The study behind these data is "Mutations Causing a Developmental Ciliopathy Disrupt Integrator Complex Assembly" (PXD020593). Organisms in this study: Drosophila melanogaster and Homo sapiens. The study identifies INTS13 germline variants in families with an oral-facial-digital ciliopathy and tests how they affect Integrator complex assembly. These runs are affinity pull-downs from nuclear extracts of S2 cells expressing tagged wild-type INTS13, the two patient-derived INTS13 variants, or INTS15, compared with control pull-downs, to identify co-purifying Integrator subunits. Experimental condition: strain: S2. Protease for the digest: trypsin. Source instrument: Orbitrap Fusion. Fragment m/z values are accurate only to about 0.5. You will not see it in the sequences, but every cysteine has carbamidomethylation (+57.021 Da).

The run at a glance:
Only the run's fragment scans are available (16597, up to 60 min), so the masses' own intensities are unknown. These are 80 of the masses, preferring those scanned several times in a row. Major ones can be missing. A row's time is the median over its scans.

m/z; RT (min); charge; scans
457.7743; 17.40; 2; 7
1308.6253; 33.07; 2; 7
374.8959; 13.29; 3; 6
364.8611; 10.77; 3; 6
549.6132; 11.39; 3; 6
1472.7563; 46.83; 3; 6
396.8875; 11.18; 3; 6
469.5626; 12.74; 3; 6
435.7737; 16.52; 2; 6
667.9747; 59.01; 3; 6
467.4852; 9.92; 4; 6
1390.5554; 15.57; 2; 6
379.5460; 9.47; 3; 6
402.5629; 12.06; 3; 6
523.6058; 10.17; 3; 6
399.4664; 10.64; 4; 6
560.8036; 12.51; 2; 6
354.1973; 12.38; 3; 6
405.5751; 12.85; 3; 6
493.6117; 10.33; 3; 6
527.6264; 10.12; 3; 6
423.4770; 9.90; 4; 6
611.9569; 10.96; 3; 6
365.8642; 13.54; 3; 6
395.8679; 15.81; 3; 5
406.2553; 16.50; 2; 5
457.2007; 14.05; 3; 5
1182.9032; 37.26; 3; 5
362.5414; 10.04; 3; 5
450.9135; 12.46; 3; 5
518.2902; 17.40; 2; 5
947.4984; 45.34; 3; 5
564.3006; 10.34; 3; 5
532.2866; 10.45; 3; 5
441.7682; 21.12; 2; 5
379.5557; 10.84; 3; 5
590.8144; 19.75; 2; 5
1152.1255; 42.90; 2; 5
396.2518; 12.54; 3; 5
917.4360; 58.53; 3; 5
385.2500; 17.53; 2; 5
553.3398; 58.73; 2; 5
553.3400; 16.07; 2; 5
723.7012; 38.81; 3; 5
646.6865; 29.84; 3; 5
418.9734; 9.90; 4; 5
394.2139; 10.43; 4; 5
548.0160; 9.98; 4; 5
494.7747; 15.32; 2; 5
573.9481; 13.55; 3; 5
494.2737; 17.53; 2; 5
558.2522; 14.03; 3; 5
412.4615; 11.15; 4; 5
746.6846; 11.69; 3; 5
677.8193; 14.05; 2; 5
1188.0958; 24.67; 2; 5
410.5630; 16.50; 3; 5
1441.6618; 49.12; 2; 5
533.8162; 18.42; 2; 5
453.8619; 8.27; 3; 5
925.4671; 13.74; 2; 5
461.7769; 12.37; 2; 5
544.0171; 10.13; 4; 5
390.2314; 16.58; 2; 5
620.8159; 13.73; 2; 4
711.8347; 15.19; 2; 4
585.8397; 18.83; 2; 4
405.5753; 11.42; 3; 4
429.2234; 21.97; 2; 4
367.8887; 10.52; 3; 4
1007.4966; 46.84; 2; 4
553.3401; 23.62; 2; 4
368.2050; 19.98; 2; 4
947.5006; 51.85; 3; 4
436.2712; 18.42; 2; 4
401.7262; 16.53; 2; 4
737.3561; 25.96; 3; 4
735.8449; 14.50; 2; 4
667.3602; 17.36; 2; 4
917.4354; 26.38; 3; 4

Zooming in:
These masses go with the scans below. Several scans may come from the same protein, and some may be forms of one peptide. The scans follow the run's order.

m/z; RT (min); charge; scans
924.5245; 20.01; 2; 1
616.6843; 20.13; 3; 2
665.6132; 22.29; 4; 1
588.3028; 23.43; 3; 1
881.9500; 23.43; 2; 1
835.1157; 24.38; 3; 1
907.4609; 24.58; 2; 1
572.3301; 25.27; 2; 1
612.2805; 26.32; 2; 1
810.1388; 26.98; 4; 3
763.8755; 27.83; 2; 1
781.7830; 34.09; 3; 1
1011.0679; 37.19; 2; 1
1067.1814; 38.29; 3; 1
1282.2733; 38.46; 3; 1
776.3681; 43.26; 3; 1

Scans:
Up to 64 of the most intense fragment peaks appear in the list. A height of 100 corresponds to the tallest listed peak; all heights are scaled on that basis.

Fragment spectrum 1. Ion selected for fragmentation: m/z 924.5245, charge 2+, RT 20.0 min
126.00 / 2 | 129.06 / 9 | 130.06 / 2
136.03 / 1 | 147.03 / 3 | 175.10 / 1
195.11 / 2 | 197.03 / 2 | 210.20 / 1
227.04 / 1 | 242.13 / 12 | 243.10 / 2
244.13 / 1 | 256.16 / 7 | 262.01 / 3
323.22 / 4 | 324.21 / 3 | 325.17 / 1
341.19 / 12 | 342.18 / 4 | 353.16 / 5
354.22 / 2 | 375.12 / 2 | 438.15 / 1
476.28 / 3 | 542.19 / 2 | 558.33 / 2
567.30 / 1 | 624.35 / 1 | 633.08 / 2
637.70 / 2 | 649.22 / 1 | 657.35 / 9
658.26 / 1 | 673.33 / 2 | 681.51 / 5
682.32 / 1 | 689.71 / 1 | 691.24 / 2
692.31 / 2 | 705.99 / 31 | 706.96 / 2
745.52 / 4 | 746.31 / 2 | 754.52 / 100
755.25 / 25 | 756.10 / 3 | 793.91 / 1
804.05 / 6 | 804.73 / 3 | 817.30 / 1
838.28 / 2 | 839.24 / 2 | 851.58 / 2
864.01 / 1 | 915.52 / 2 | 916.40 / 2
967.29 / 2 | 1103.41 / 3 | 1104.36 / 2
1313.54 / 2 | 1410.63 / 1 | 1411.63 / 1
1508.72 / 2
Peptide call: LKVPPPIHQFSQTLDK [0.99]
Fragment matches:
y1-H2O+: 129.06
y1+: 147.03
b2+: 242.13
y2+: 262.01
b3-H2O+: 323.22
b3+: 341.19
y3+: 375.12
y4+: 476.28
y11++: 657.35
y12++: 705.99
b7+: 745.52
y13++: 754.52
y14++: 804.05
b15++: 851.58
y9+: 1103.41
y9+ isotope: 1104.36

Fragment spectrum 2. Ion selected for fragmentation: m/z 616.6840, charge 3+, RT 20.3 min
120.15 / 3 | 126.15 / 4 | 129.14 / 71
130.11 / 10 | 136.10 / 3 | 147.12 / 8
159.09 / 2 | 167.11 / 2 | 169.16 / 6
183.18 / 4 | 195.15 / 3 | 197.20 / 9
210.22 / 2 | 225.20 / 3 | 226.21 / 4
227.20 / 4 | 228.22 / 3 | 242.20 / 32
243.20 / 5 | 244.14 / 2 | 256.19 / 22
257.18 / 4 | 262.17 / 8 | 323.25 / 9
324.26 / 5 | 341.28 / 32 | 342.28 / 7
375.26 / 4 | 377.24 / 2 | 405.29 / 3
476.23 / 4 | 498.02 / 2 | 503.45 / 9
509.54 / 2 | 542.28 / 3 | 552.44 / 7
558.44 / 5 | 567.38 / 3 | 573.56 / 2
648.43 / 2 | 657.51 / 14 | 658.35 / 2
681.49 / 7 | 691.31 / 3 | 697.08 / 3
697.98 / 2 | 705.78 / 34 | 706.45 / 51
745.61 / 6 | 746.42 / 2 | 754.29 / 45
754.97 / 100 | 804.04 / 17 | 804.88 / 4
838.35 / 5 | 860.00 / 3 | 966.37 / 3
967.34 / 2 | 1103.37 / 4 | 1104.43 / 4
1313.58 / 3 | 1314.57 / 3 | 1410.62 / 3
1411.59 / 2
The same neutral mass as scan 1, at another charge and at about the same time. The peaks in common include scan 1's y1+, y2+, y3+, y4+, y11++, y12++, y13++ and y14++.
Peptide call: LKVPPPIHQFSQTLDK [0.99]
Fragment matches:
imm. F: 120.15
y1-H2O+: 129.14
y1+: 147.12
b2-NH3+: 225.20
b2+: 242.20
y2+: 262.17
b3-H2O+: 323.25
b3+: 341.28
y3+: 375.26
y4+: 476.23
y13+++: 503.45
y9++: 552.44
y11++: 657.51
y6+: 691.31
y12++: 705.78
b7+: 745.61
b7+ isotope: 746.42
y13++: 754.29
y14++: 804.04
y7+: 838.35
y8+: 966.37
y8+ isotope: 967.34
y11+: 1313.58
y12+: 1410.62
y12+ isotope: 1411.59

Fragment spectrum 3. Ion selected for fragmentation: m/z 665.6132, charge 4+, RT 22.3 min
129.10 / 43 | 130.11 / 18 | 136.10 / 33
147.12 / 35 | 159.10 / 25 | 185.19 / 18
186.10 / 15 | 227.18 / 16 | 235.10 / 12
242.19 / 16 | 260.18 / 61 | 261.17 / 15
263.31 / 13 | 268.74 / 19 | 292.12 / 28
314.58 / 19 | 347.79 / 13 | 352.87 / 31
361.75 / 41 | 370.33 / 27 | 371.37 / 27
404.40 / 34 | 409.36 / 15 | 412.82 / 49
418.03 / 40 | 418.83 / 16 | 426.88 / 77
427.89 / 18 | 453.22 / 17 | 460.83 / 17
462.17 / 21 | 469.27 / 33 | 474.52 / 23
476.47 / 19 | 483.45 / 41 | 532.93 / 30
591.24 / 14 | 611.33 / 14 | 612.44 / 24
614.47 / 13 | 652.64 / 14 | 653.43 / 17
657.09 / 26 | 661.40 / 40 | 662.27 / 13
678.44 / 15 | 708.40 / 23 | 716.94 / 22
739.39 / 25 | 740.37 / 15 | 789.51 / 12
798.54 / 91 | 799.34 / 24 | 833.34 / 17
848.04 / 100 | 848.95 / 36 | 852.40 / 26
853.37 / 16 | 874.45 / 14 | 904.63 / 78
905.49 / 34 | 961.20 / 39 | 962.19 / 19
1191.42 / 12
Peptide call: RKPATGQLLVYQLDDKEIESDLK [0.99]
Fragment matches:
a1+: 129.10
imm. Y: 136.10
y1+: 147.12
b4++: 227.18
y2-H2O+: 242.19
y2+: 260.18
y6++: 352.87
b7++: 370.33
b8++: 426.88
b4+: 453.22
y4+: 462.17
b9++: 483.45
b10++ or y13+++: 532.93
y5+: 591.24
b6+: 611.33
b11++: 614.47
y11++ or b17+++: 652.64
prec-H2O++++: 661.40
b12++: 678.44
y12++: 716.94
b7+: 739.39
b7+ isotope: 740.37
y13-H2O++: 789.51
y13++: 798.54
y7+: 833.34
y14++: 848.04
b8+: 852.40
b8+ isotope: 853.37
y15++: 904.63
y16++: 961.20
y10+: 1191.42

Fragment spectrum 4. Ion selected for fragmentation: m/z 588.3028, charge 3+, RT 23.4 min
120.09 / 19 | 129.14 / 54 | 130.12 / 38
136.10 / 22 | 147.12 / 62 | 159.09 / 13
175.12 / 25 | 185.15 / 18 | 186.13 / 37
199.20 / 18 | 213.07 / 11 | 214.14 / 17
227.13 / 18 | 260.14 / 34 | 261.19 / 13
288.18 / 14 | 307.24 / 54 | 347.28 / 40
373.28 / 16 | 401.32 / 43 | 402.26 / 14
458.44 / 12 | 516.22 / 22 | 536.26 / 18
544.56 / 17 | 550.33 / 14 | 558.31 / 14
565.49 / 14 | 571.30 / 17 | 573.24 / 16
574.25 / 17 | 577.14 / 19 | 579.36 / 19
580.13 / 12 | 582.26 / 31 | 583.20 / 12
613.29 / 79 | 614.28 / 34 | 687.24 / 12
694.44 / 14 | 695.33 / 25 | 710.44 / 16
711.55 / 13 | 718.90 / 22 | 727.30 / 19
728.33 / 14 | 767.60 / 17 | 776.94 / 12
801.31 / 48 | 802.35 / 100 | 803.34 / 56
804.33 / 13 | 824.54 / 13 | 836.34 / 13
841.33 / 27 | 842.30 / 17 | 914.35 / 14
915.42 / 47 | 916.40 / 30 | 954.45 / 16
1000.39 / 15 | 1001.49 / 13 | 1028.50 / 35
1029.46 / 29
Peptide call: NPEISHMLNNPDLLR [0.99]
Fragment matches:
y1+: 175.12
y2+: 288.18
y5++: 307.24
y3+: 401.32
y3+ isotope: 402.26
y4+: 516.22
prec-H2O+++: 582.26
y5+: 613.29
y5+ isotope: 614.28
y6+: 727.30
y7+: 841.33
y7+ isotope: 842.30
y8+: 954.45

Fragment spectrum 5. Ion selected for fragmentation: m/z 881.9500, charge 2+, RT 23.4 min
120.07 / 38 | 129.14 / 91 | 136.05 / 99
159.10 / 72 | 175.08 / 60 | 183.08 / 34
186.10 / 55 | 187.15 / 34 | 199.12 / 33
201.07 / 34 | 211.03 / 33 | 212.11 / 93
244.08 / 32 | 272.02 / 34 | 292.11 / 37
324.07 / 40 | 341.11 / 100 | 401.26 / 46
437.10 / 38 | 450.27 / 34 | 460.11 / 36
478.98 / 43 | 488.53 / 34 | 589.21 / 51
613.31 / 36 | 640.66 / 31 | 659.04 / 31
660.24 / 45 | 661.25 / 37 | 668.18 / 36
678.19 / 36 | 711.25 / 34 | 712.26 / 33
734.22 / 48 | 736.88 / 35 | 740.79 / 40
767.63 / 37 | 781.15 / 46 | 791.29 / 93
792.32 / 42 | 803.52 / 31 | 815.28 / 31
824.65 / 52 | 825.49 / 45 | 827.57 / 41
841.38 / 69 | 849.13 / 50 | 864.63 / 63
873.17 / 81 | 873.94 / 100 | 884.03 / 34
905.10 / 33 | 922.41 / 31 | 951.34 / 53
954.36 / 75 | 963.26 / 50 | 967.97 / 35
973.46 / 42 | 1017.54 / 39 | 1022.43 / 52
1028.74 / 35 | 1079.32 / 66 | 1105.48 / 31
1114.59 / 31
The same neutral mass as scan 4, in a different charge state and at about the same time. Recurring here: that scan's y1+, y3+, y5+, y7+ and y8+.
Peptide call: NPEISHMLNNPDLLR [0.99]
Fragment matches:
y1+: 175.08
b2+: 212.11
b3-NH3+: 324.07
b3+: 341.11
y3+: 401.26
y5+: 613.31
b6-H2O+: 660.24
y7+: 841.38
prec-H2O++: 873.17
b8+: 922.41
y8+: 954.36

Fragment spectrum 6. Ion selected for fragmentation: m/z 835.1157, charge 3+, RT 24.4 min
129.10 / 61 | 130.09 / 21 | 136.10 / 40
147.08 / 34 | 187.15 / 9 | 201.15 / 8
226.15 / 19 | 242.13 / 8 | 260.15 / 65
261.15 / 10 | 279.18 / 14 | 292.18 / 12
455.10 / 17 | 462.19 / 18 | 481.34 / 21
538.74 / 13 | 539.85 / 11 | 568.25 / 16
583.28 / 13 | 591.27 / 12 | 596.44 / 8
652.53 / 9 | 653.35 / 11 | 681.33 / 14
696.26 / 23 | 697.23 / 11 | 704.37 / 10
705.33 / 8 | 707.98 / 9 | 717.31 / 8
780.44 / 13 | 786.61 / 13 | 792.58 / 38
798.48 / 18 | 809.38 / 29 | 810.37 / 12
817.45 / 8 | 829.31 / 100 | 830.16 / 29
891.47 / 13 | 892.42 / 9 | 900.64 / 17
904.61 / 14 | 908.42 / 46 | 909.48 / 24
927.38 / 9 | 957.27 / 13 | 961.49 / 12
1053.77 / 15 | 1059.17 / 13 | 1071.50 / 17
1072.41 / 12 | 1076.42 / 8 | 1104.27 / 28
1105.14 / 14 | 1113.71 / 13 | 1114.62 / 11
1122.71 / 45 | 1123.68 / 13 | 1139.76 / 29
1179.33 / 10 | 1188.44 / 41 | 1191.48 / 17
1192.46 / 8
Relative to scan 3, this peptide measures about 156.10 Da lighter. Shared peaks include scan 3's y1+, y2+, y4+, y10+, y12++, y13++ and y15++. Moved by the same mass, divided by the ion's charge: that scan's b6+ to 455.10 (b5+ here), b7+ to 583.28 (b6+ here), b7++ to 292.18 (b6++ here), b8+ to 696.26 (b7+ here).
Peptide call: KPATGQLLVYQLDDKEIESDLK [0.99]
Fragment matches:
y1-H2O+: 129.10
imm. Y: 136.10
y1+: 147.08
b2+: 226.15
y2-H2O+: 242.13
y2+: 260.15
b3-H2O+: 279.18
b6++: 292.18
b5+: 455.10
y4+: 462.19
y8++: 481.34
y9++: 538.74
b6+: 583.28
y5+ or b11-H2O++: 591.27
y10++: 596.44
b7+: 696.26
b7+ isotope: 697.23
y6+: 704.37
y12++: 717.31
y21+++: 792.58
y13++: 798.48
b8+: 809.38
b8+ isotope: 810.37
prec-H2O+++: 829.31
b9-NH3+ or b16-H2O++: 891.47
b16++: 900.64
y15++: 904.61
b9+: 908.42
b9+ isotope: 909.48
b17++: 957.27
y8+: 961.49
y18++: 1053.77
b10+: 1071.50
b10+ isotope: 1072.41
y9+: 1076.42
y19++: 1104.27
b20-H2O++: 1113.71
b20++: 1122.71
y20++: 1139.76
y21++: 1188.44
y10+: 1191.48
y10+ isotope: 1192.46

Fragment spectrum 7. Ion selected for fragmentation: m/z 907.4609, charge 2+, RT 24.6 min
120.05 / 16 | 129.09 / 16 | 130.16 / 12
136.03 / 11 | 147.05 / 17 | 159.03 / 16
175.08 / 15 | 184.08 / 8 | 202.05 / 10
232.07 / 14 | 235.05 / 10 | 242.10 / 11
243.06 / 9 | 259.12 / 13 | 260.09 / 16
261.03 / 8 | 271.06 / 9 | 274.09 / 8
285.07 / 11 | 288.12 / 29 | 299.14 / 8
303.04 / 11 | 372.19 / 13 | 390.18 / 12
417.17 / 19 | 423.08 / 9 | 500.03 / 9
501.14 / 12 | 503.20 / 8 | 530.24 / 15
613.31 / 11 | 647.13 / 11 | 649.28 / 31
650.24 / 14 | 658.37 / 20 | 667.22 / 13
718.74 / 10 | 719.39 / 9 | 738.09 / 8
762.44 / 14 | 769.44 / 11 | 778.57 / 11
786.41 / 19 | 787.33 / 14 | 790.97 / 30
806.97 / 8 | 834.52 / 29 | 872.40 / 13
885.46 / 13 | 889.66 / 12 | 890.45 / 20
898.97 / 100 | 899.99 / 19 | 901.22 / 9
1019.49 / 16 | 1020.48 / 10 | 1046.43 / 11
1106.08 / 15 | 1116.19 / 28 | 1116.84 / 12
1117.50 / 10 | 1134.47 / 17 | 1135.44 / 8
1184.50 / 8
Peptide call: QMEELGQLVHPEYLK [0.99]
Fragment matches:
y1-H2O+: 129.09
imm. Y: 136.03
y1+: 147.05
a2+: 232.07
y2-H2O+ or b2-H2O+: 242.10
b2+ or y2+: 260.09
y3+: 423.08
b4-H2O+ or y8++: 500.03
b4-NH3+: 501.14
b5-H2O+: 613.31
y5+: 649.28
y5+ isotope: 650.24
y6+: 786.41
b14++ or y14-H2O++: 834.52
y7+: 885.46

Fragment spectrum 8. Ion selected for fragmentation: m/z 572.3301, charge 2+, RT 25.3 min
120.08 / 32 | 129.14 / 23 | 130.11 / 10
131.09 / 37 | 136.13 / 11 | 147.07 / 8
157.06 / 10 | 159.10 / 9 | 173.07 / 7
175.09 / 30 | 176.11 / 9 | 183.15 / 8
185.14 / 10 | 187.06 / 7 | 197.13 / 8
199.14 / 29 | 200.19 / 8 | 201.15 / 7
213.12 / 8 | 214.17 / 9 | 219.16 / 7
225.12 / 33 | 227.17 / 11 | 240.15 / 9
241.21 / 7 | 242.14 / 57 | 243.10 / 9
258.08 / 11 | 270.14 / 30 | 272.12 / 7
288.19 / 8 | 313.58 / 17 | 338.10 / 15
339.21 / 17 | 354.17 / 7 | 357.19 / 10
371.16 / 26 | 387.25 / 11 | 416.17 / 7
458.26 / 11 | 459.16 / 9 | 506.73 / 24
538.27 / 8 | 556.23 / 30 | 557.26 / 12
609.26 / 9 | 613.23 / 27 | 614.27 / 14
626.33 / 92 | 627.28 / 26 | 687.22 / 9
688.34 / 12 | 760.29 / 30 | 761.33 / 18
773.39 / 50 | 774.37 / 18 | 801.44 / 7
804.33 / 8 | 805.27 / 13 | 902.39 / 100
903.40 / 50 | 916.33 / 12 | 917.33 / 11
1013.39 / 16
Peptide call: LQEFPLQLR [0.99]
Fragment matches:
imm. F: 120.08
y1-H2O+: 157.06
y1+: 175.09
a2+: 214.17
b2-NH3+: 225.12
b2+: 242.14
y2-H2O+: 270.14
y2+: 288.19
y5++: 313.58
b3-NH3+: 354.17
b3+: 371.16
y6++: 387.25
y3+: 416.17
y5+: 626.33
y5+ isotope: 627.28
y6+: 773.39
y6+ isotope: 774.37
y7+: 902.39
y7+ isotope: 903.40

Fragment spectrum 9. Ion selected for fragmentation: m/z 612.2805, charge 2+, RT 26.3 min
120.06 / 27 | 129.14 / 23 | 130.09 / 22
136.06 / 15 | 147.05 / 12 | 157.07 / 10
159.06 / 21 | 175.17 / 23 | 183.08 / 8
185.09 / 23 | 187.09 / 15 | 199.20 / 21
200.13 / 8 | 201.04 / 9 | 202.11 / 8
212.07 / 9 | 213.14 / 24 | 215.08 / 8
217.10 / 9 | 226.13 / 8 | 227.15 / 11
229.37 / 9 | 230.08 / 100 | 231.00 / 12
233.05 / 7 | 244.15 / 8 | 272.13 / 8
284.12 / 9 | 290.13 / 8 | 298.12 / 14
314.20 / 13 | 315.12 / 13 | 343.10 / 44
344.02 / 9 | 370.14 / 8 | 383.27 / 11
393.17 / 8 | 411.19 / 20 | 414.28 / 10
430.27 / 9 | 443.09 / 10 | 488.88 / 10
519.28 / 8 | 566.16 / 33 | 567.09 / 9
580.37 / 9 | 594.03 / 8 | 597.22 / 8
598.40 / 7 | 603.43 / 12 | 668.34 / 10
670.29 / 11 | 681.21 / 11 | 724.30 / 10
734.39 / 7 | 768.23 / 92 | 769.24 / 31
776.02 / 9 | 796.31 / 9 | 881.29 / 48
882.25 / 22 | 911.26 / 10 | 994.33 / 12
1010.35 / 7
Peptide call: DNLISDFEDR [0.99]
Fragment matches:
imm. F: 120.06
y1-H2O+: 157.07
y1+: 175.17
b2-H2O+: 212.07
b2+: 230.08
y2-H2O+: 272.13
y2+: 290.13
b3+: 343.10
y4+: 566.16
y4+ isotope: 567.09
prec-H2O++: 603.43
y5+: 681.21
y6+: 768.23
y6+ isotope: 769.24
y7+: 881.29
y7+ isotope: 882.25
y8+: 994.33

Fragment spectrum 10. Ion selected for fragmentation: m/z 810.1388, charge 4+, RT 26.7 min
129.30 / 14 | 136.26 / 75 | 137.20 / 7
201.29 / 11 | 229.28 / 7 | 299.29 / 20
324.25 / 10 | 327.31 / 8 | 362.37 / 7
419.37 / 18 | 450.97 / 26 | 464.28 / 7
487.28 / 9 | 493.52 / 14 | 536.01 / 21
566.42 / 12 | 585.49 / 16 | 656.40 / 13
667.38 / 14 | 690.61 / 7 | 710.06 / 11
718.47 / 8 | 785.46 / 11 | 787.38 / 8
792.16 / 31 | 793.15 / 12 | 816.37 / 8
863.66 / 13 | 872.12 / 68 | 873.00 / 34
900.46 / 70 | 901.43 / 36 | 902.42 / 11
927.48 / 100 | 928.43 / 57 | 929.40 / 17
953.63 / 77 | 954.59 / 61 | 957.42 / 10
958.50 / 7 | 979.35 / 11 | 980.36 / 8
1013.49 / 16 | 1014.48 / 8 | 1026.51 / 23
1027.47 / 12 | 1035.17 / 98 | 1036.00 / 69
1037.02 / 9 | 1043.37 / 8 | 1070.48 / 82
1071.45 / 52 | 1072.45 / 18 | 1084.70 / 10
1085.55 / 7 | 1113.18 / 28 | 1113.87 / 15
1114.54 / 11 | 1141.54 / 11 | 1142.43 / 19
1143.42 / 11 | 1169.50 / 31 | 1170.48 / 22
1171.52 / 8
Peptide call: ISRVEAEDVGVYYCAN[Deamidated]LQELPYTFGGGTK [0.30]; ISRVEAEDVGVYYCANLQ[Deamidated]ELPYTFGGGTK [0.05]
These differ only in where the modification sits.
Fragment matches for the first candidate:
imm. Y: 136.26
y4+: 362.37
y5+: 419.37
b8++: 450.97
y9++: 464.28
y6+: 566.42
b5+ or y11++: 585.49
b6+: 656.40
y7+: 667.38
b7+: 785.46
b8+: 900.46
b8+ isotope: 901.43
y9+: 927.48
y9+ isotope: 928.43
y27+++: 1013.49
b18++: 1035.17
y11+: 1169.50
y11+ isotope: 1170.48

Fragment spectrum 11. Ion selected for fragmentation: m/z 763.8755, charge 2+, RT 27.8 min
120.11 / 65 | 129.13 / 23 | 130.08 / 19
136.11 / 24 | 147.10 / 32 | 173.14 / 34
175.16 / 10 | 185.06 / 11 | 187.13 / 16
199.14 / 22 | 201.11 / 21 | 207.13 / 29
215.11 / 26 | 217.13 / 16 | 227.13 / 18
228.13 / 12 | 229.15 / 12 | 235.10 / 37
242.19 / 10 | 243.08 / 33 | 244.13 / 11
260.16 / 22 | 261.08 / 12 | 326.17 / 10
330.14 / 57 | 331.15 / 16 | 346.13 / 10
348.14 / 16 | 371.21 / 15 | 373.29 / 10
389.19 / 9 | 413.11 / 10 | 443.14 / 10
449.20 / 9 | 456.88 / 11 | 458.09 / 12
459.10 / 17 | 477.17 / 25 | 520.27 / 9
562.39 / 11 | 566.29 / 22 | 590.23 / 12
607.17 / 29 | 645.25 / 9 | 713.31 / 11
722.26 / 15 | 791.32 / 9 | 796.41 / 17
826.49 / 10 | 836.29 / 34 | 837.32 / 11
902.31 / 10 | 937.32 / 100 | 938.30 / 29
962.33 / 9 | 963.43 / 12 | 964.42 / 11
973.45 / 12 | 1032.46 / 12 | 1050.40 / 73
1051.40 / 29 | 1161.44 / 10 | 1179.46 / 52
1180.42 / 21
Peptide call: FSIELTNDSMEIK [0.99]
Fragment matches:
y1+: 147.10
a2+: 207.13
b2+: 235.10
y2-H2O+: 242.19
y2-NH3+: 243.08
y2+: 260.16
b3-H2O+: 330.14
b3+: 348.14
y3+: 389.19
a4+: 449.20
b4-H2O+: 459.10
b4+: 477.17
y4+: 520.27
b5+: 590.23
y5+: 607.17
y6+: 722.26
y7+: 836.29
y7+ isotope: 837.32
b8-H2O+: 902.31
y8+: 937.32
y8+ isotope: 938.30
y9-H2O+: 1032.46
y9+: 1050.40
y9+ isotope: 1051.40
y10-H2O+: 1161.44
y10+: 1179.46
y10+ isotope: 1180.42

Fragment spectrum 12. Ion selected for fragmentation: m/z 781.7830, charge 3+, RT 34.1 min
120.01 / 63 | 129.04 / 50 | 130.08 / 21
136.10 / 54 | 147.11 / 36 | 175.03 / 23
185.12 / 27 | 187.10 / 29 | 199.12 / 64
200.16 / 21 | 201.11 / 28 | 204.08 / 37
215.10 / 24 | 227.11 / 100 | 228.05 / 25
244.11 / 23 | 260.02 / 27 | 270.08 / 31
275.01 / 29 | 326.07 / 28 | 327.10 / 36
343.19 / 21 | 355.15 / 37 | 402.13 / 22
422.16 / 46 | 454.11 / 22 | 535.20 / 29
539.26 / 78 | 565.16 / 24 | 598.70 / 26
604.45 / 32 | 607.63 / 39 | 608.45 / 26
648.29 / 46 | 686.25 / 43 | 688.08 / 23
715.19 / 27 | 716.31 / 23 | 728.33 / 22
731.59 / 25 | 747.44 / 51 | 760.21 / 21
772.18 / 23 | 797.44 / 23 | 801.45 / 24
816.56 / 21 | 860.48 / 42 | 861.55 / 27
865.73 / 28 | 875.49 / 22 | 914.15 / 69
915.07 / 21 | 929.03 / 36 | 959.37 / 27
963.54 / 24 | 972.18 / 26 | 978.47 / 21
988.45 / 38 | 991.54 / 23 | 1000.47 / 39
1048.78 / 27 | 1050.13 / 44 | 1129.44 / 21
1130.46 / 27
Peptide call: ILVAQKFEAEPEQLVLIFAGK [0.99]
Fragment matches:
imm. F: 120.01
y1-H2O+: 129.04
y1+: 147.11
a2+: 199.12
y2+: 204.08
b2+: 227.11
y3+: 275.01
b3+: 326.07
b6++: 327.10
y4+: 422.16
y5+: 535.20
b10++: 565.16
y6+: 648.29
y7+: 747.44
y8+: 860.48
y8+ isotope: 861.55
y9+: 988.45
b9+: 1000.47
b10+: 1129.44

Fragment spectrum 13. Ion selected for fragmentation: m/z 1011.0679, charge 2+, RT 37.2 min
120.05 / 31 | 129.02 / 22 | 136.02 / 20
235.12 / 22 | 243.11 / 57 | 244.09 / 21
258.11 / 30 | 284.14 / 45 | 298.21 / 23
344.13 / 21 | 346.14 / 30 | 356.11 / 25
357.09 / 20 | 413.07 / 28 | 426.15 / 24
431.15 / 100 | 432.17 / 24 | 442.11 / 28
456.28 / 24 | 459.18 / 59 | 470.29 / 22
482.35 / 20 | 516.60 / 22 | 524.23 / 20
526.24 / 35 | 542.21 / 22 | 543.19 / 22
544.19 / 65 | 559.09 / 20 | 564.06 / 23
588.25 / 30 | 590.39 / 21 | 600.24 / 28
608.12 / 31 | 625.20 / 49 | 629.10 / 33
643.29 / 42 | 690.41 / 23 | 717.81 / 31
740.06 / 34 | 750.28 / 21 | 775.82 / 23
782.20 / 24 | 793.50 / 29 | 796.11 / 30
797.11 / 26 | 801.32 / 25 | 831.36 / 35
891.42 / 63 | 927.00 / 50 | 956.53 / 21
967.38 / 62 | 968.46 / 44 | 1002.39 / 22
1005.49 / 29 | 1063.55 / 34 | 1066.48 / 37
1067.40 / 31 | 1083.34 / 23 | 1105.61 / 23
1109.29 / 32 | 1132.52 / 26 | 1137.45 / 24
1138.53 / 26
Peptide call: STLEIVLQAVHELELAQK [0.99]
Fragment matches:
y1-H2O+: 129.02
y2-NH3+: 258.11
b3-H2O+: 284.14
y3+: 346.14
b4-H2O+: 413.07
b4+: 431.15
b4+ isotope: 432.17
y4-NH3+: 442.11
y4+: 459.18
b5-H2O+: 526.24
b5+: 544.19
y5+: 588.25
b6-H2O+: 625.20
b6+: 643.29
y14++: 796.11
y8+: 967.38
y8+ isotope: 968.46
y9+: 1066.48
y9+ isotope: 1067.40
y10+: 1137.45

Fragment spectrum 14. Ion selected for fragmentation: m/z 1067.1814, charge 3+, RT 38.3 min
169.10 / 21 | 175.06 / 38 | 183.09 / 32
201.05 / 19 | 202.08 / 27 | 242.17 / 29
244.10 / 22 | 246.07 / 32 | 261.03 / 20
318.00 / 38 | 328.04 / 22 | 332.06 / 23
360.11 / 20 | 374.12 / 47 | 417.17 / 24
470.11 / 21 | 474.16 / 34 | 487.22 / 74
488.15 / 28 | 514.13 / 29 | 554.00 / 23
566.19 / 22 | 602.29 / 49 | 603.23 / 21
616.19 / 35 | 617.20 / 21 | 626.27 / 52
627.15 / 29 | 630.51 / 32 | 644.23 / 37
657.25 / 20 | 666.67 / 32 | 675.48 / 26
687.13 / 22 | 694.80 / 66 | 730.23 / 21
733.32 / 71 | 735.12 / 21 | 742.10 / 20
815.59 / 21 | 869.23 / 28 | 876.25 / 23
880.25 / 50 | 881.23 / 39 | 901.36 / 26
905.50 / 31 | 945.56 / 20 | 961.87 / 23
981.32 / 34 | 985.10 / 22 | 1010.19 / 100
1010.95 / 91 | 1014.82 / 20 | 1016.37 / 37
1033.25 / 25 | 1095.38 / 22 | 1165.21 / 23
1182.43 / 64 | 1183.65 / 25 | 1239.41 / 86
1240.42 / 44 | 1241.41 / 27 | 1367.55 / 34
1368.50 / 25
Peptide call: QTPFGLNQFGGLAGMEALGAGSNTFMDLQAR [0.99]
Fragment matches:
y1+: 175.06
a2+: 202.08
y4++: 244.10
y2+: 246.07
y3+: 374.12
y4-NH3+: 470.11
b4+: 474.16
y4+: 487.22
y4+ isotope: 488.15
b5-NH3+: 514.13
y5+: 602.29
y5+ isotope: 603.23
b6-H2O+: 626.27
b6+: 644.23
y6+: 733.32
b8-NH3+: 869.23
y7+: 880.25
b19++: 945.56
y19-NH3++ or y19-H2O++: 961.87
y8+: 981.32
b9-NH3+: 1016.37
y9+: 1095.38
y10+: 1182.43
y11+: 1239.41
y11+ isotope: 1240.42
y13+: 1367.55
y13+ isotope: 1368.50

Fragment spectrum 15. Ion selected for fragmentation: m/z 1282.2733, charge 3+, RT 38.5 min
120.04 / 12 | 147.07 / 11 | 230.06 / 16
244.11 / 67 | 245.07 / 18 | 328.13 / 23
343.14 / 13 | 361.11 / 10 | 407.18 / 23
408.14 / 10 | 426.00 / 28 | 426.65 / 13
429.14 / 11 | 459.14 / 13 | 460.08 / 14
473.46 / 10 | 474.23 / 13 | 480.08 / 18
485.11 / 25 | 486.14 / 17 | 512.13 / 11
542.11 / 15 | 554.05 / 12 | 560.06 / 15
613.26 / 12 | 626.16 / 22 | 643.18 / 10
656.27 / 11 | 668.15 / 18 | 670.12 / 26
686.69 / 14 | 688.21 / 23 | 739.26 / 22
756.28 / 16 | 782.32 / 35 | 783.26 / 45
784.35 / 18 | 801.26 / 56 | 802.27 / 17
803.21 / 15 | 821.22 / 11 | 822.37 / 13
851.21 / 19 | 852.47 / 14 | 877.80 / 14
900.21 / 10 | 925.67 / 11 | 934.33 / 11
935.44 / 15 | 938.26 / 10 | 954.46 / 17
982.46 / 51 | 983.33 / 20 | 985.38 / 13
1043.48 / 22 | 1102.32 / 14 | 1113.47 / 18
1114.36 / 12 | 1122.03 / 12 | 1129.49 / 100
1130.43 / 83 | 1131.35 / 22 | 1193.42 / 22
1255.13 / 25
Peptide call: no confident match

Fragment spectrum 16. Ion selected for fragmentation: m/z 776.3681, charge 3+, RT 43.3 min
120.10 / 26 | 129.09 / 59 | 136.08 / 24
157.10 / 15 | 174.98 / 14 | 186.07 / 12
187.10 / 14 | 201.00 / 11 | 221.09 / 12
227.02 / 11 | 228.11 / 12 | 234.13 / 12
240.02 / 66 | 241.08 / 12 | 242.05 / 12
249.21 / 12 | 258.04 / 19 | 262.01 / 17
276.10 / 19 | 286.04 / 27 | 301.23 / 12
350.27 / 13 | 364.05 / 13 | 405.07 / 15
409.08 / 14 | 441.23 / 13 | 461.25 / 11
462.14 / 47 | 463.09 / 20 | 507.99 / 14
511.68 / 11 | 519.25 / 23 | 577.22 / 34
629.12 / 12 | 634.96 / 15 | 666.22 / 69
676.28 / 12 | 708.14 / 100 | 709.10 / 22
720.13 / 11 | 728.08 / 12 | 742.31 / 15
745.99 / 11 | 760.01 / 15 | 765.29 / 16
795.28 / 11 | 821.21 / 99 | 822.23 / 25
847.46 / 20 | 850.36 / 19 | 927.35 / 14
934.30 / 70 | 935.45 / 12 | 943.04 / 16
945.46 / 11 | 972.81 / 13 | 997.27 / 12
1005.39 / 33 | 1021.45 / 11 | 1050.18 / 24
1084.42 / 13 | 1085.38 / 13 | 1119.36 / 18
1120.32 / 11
Peptide call: [Acetyl]-SQFNFVSDLQNALIMDGETR [0.99]
Fragment matches:
imm. F: 120.10
y1+: 174.98
b2-H2O+: 240.02
b2+: 258.04
y2+: 276.10
b3+ or y3+: 405.07
y4+: 462.14
y4+ isotope: 463.09
b4+: 519.25
y5+: 577.22
b5+: 666.22
y6+: 708.14
y6+ isotope: 709.10
b6+: 765.29
y7+: 821.21
y7+ isotope: 822.23
y8+: 934.30
y8+ isotope: 935.45
y9+: 1005.39

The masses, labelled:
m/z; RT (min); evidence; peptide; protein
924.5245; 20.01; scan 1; LKVPPPIHQFSQTLDK; RpL7A
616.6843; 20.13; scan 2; LKVPPPIHQFSQTLDK; RpL7A
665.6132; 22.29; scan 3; RKPATGQLLVYQLDDKEIESDLK; RE74901p (Q8MS11)
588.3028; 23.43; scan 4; NPEISHMLNNPDLLR; Ubqn
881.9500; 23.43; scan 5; NPEISHMLNNPDLLR; Ubqn
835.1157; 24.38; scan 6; KPATGQLLVYQLDDKEIESDLK; RE74901p (Q8MS11)
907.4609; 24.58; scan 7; QMEELGQLVHPEYLK; RE74901p (Q8MS11)
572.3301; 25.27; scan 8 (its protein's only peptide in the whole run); LQEFPLQLR; GM01152p (Q9W3T9) (rests on one peptide)
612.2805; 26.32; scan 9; DNLISDFEDR; RE74901p (Q8MS11)
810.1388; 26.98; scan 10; ISRVEAEDVGVYYCAN[Deamidated]LQELPYTFGGGTK (only a guess); -
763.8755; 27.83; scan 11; FSIELTNDSMEIK; RE74901p (Q8MS11)
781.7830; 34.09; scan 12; ILVAQKFEAEPEQLVLIFAGK; Ubqn
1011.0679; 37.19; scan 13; STLEIVLQAVHELELAQK; Ctr9
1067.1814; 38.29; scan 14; QTPFGLNQFGGLAGMEALGAGSNTFMDLQAR; Ubqn
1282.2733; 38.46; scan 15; unknown; -
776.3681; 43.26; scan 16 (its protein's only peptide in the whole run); [Acetyl]-SQFNFVSDLQNALIMDGETR; fzy (rests on one peptide)

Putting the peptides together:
- Scans 3, 6, 7, 9 and 11: 5 peptides of RE74901p (CG14220, Q8MS11). These scans cover residues 75-89, 140-149, 158-170 and 192-214 of its 327 residues.
- Scans 4, 5, 12 and 14: 3 peptides of Ubiquilin-like protein (Ubqn, Q9VWD9). These scans cover residues 35-55, 97-127 and 175-189 of its 547 residues.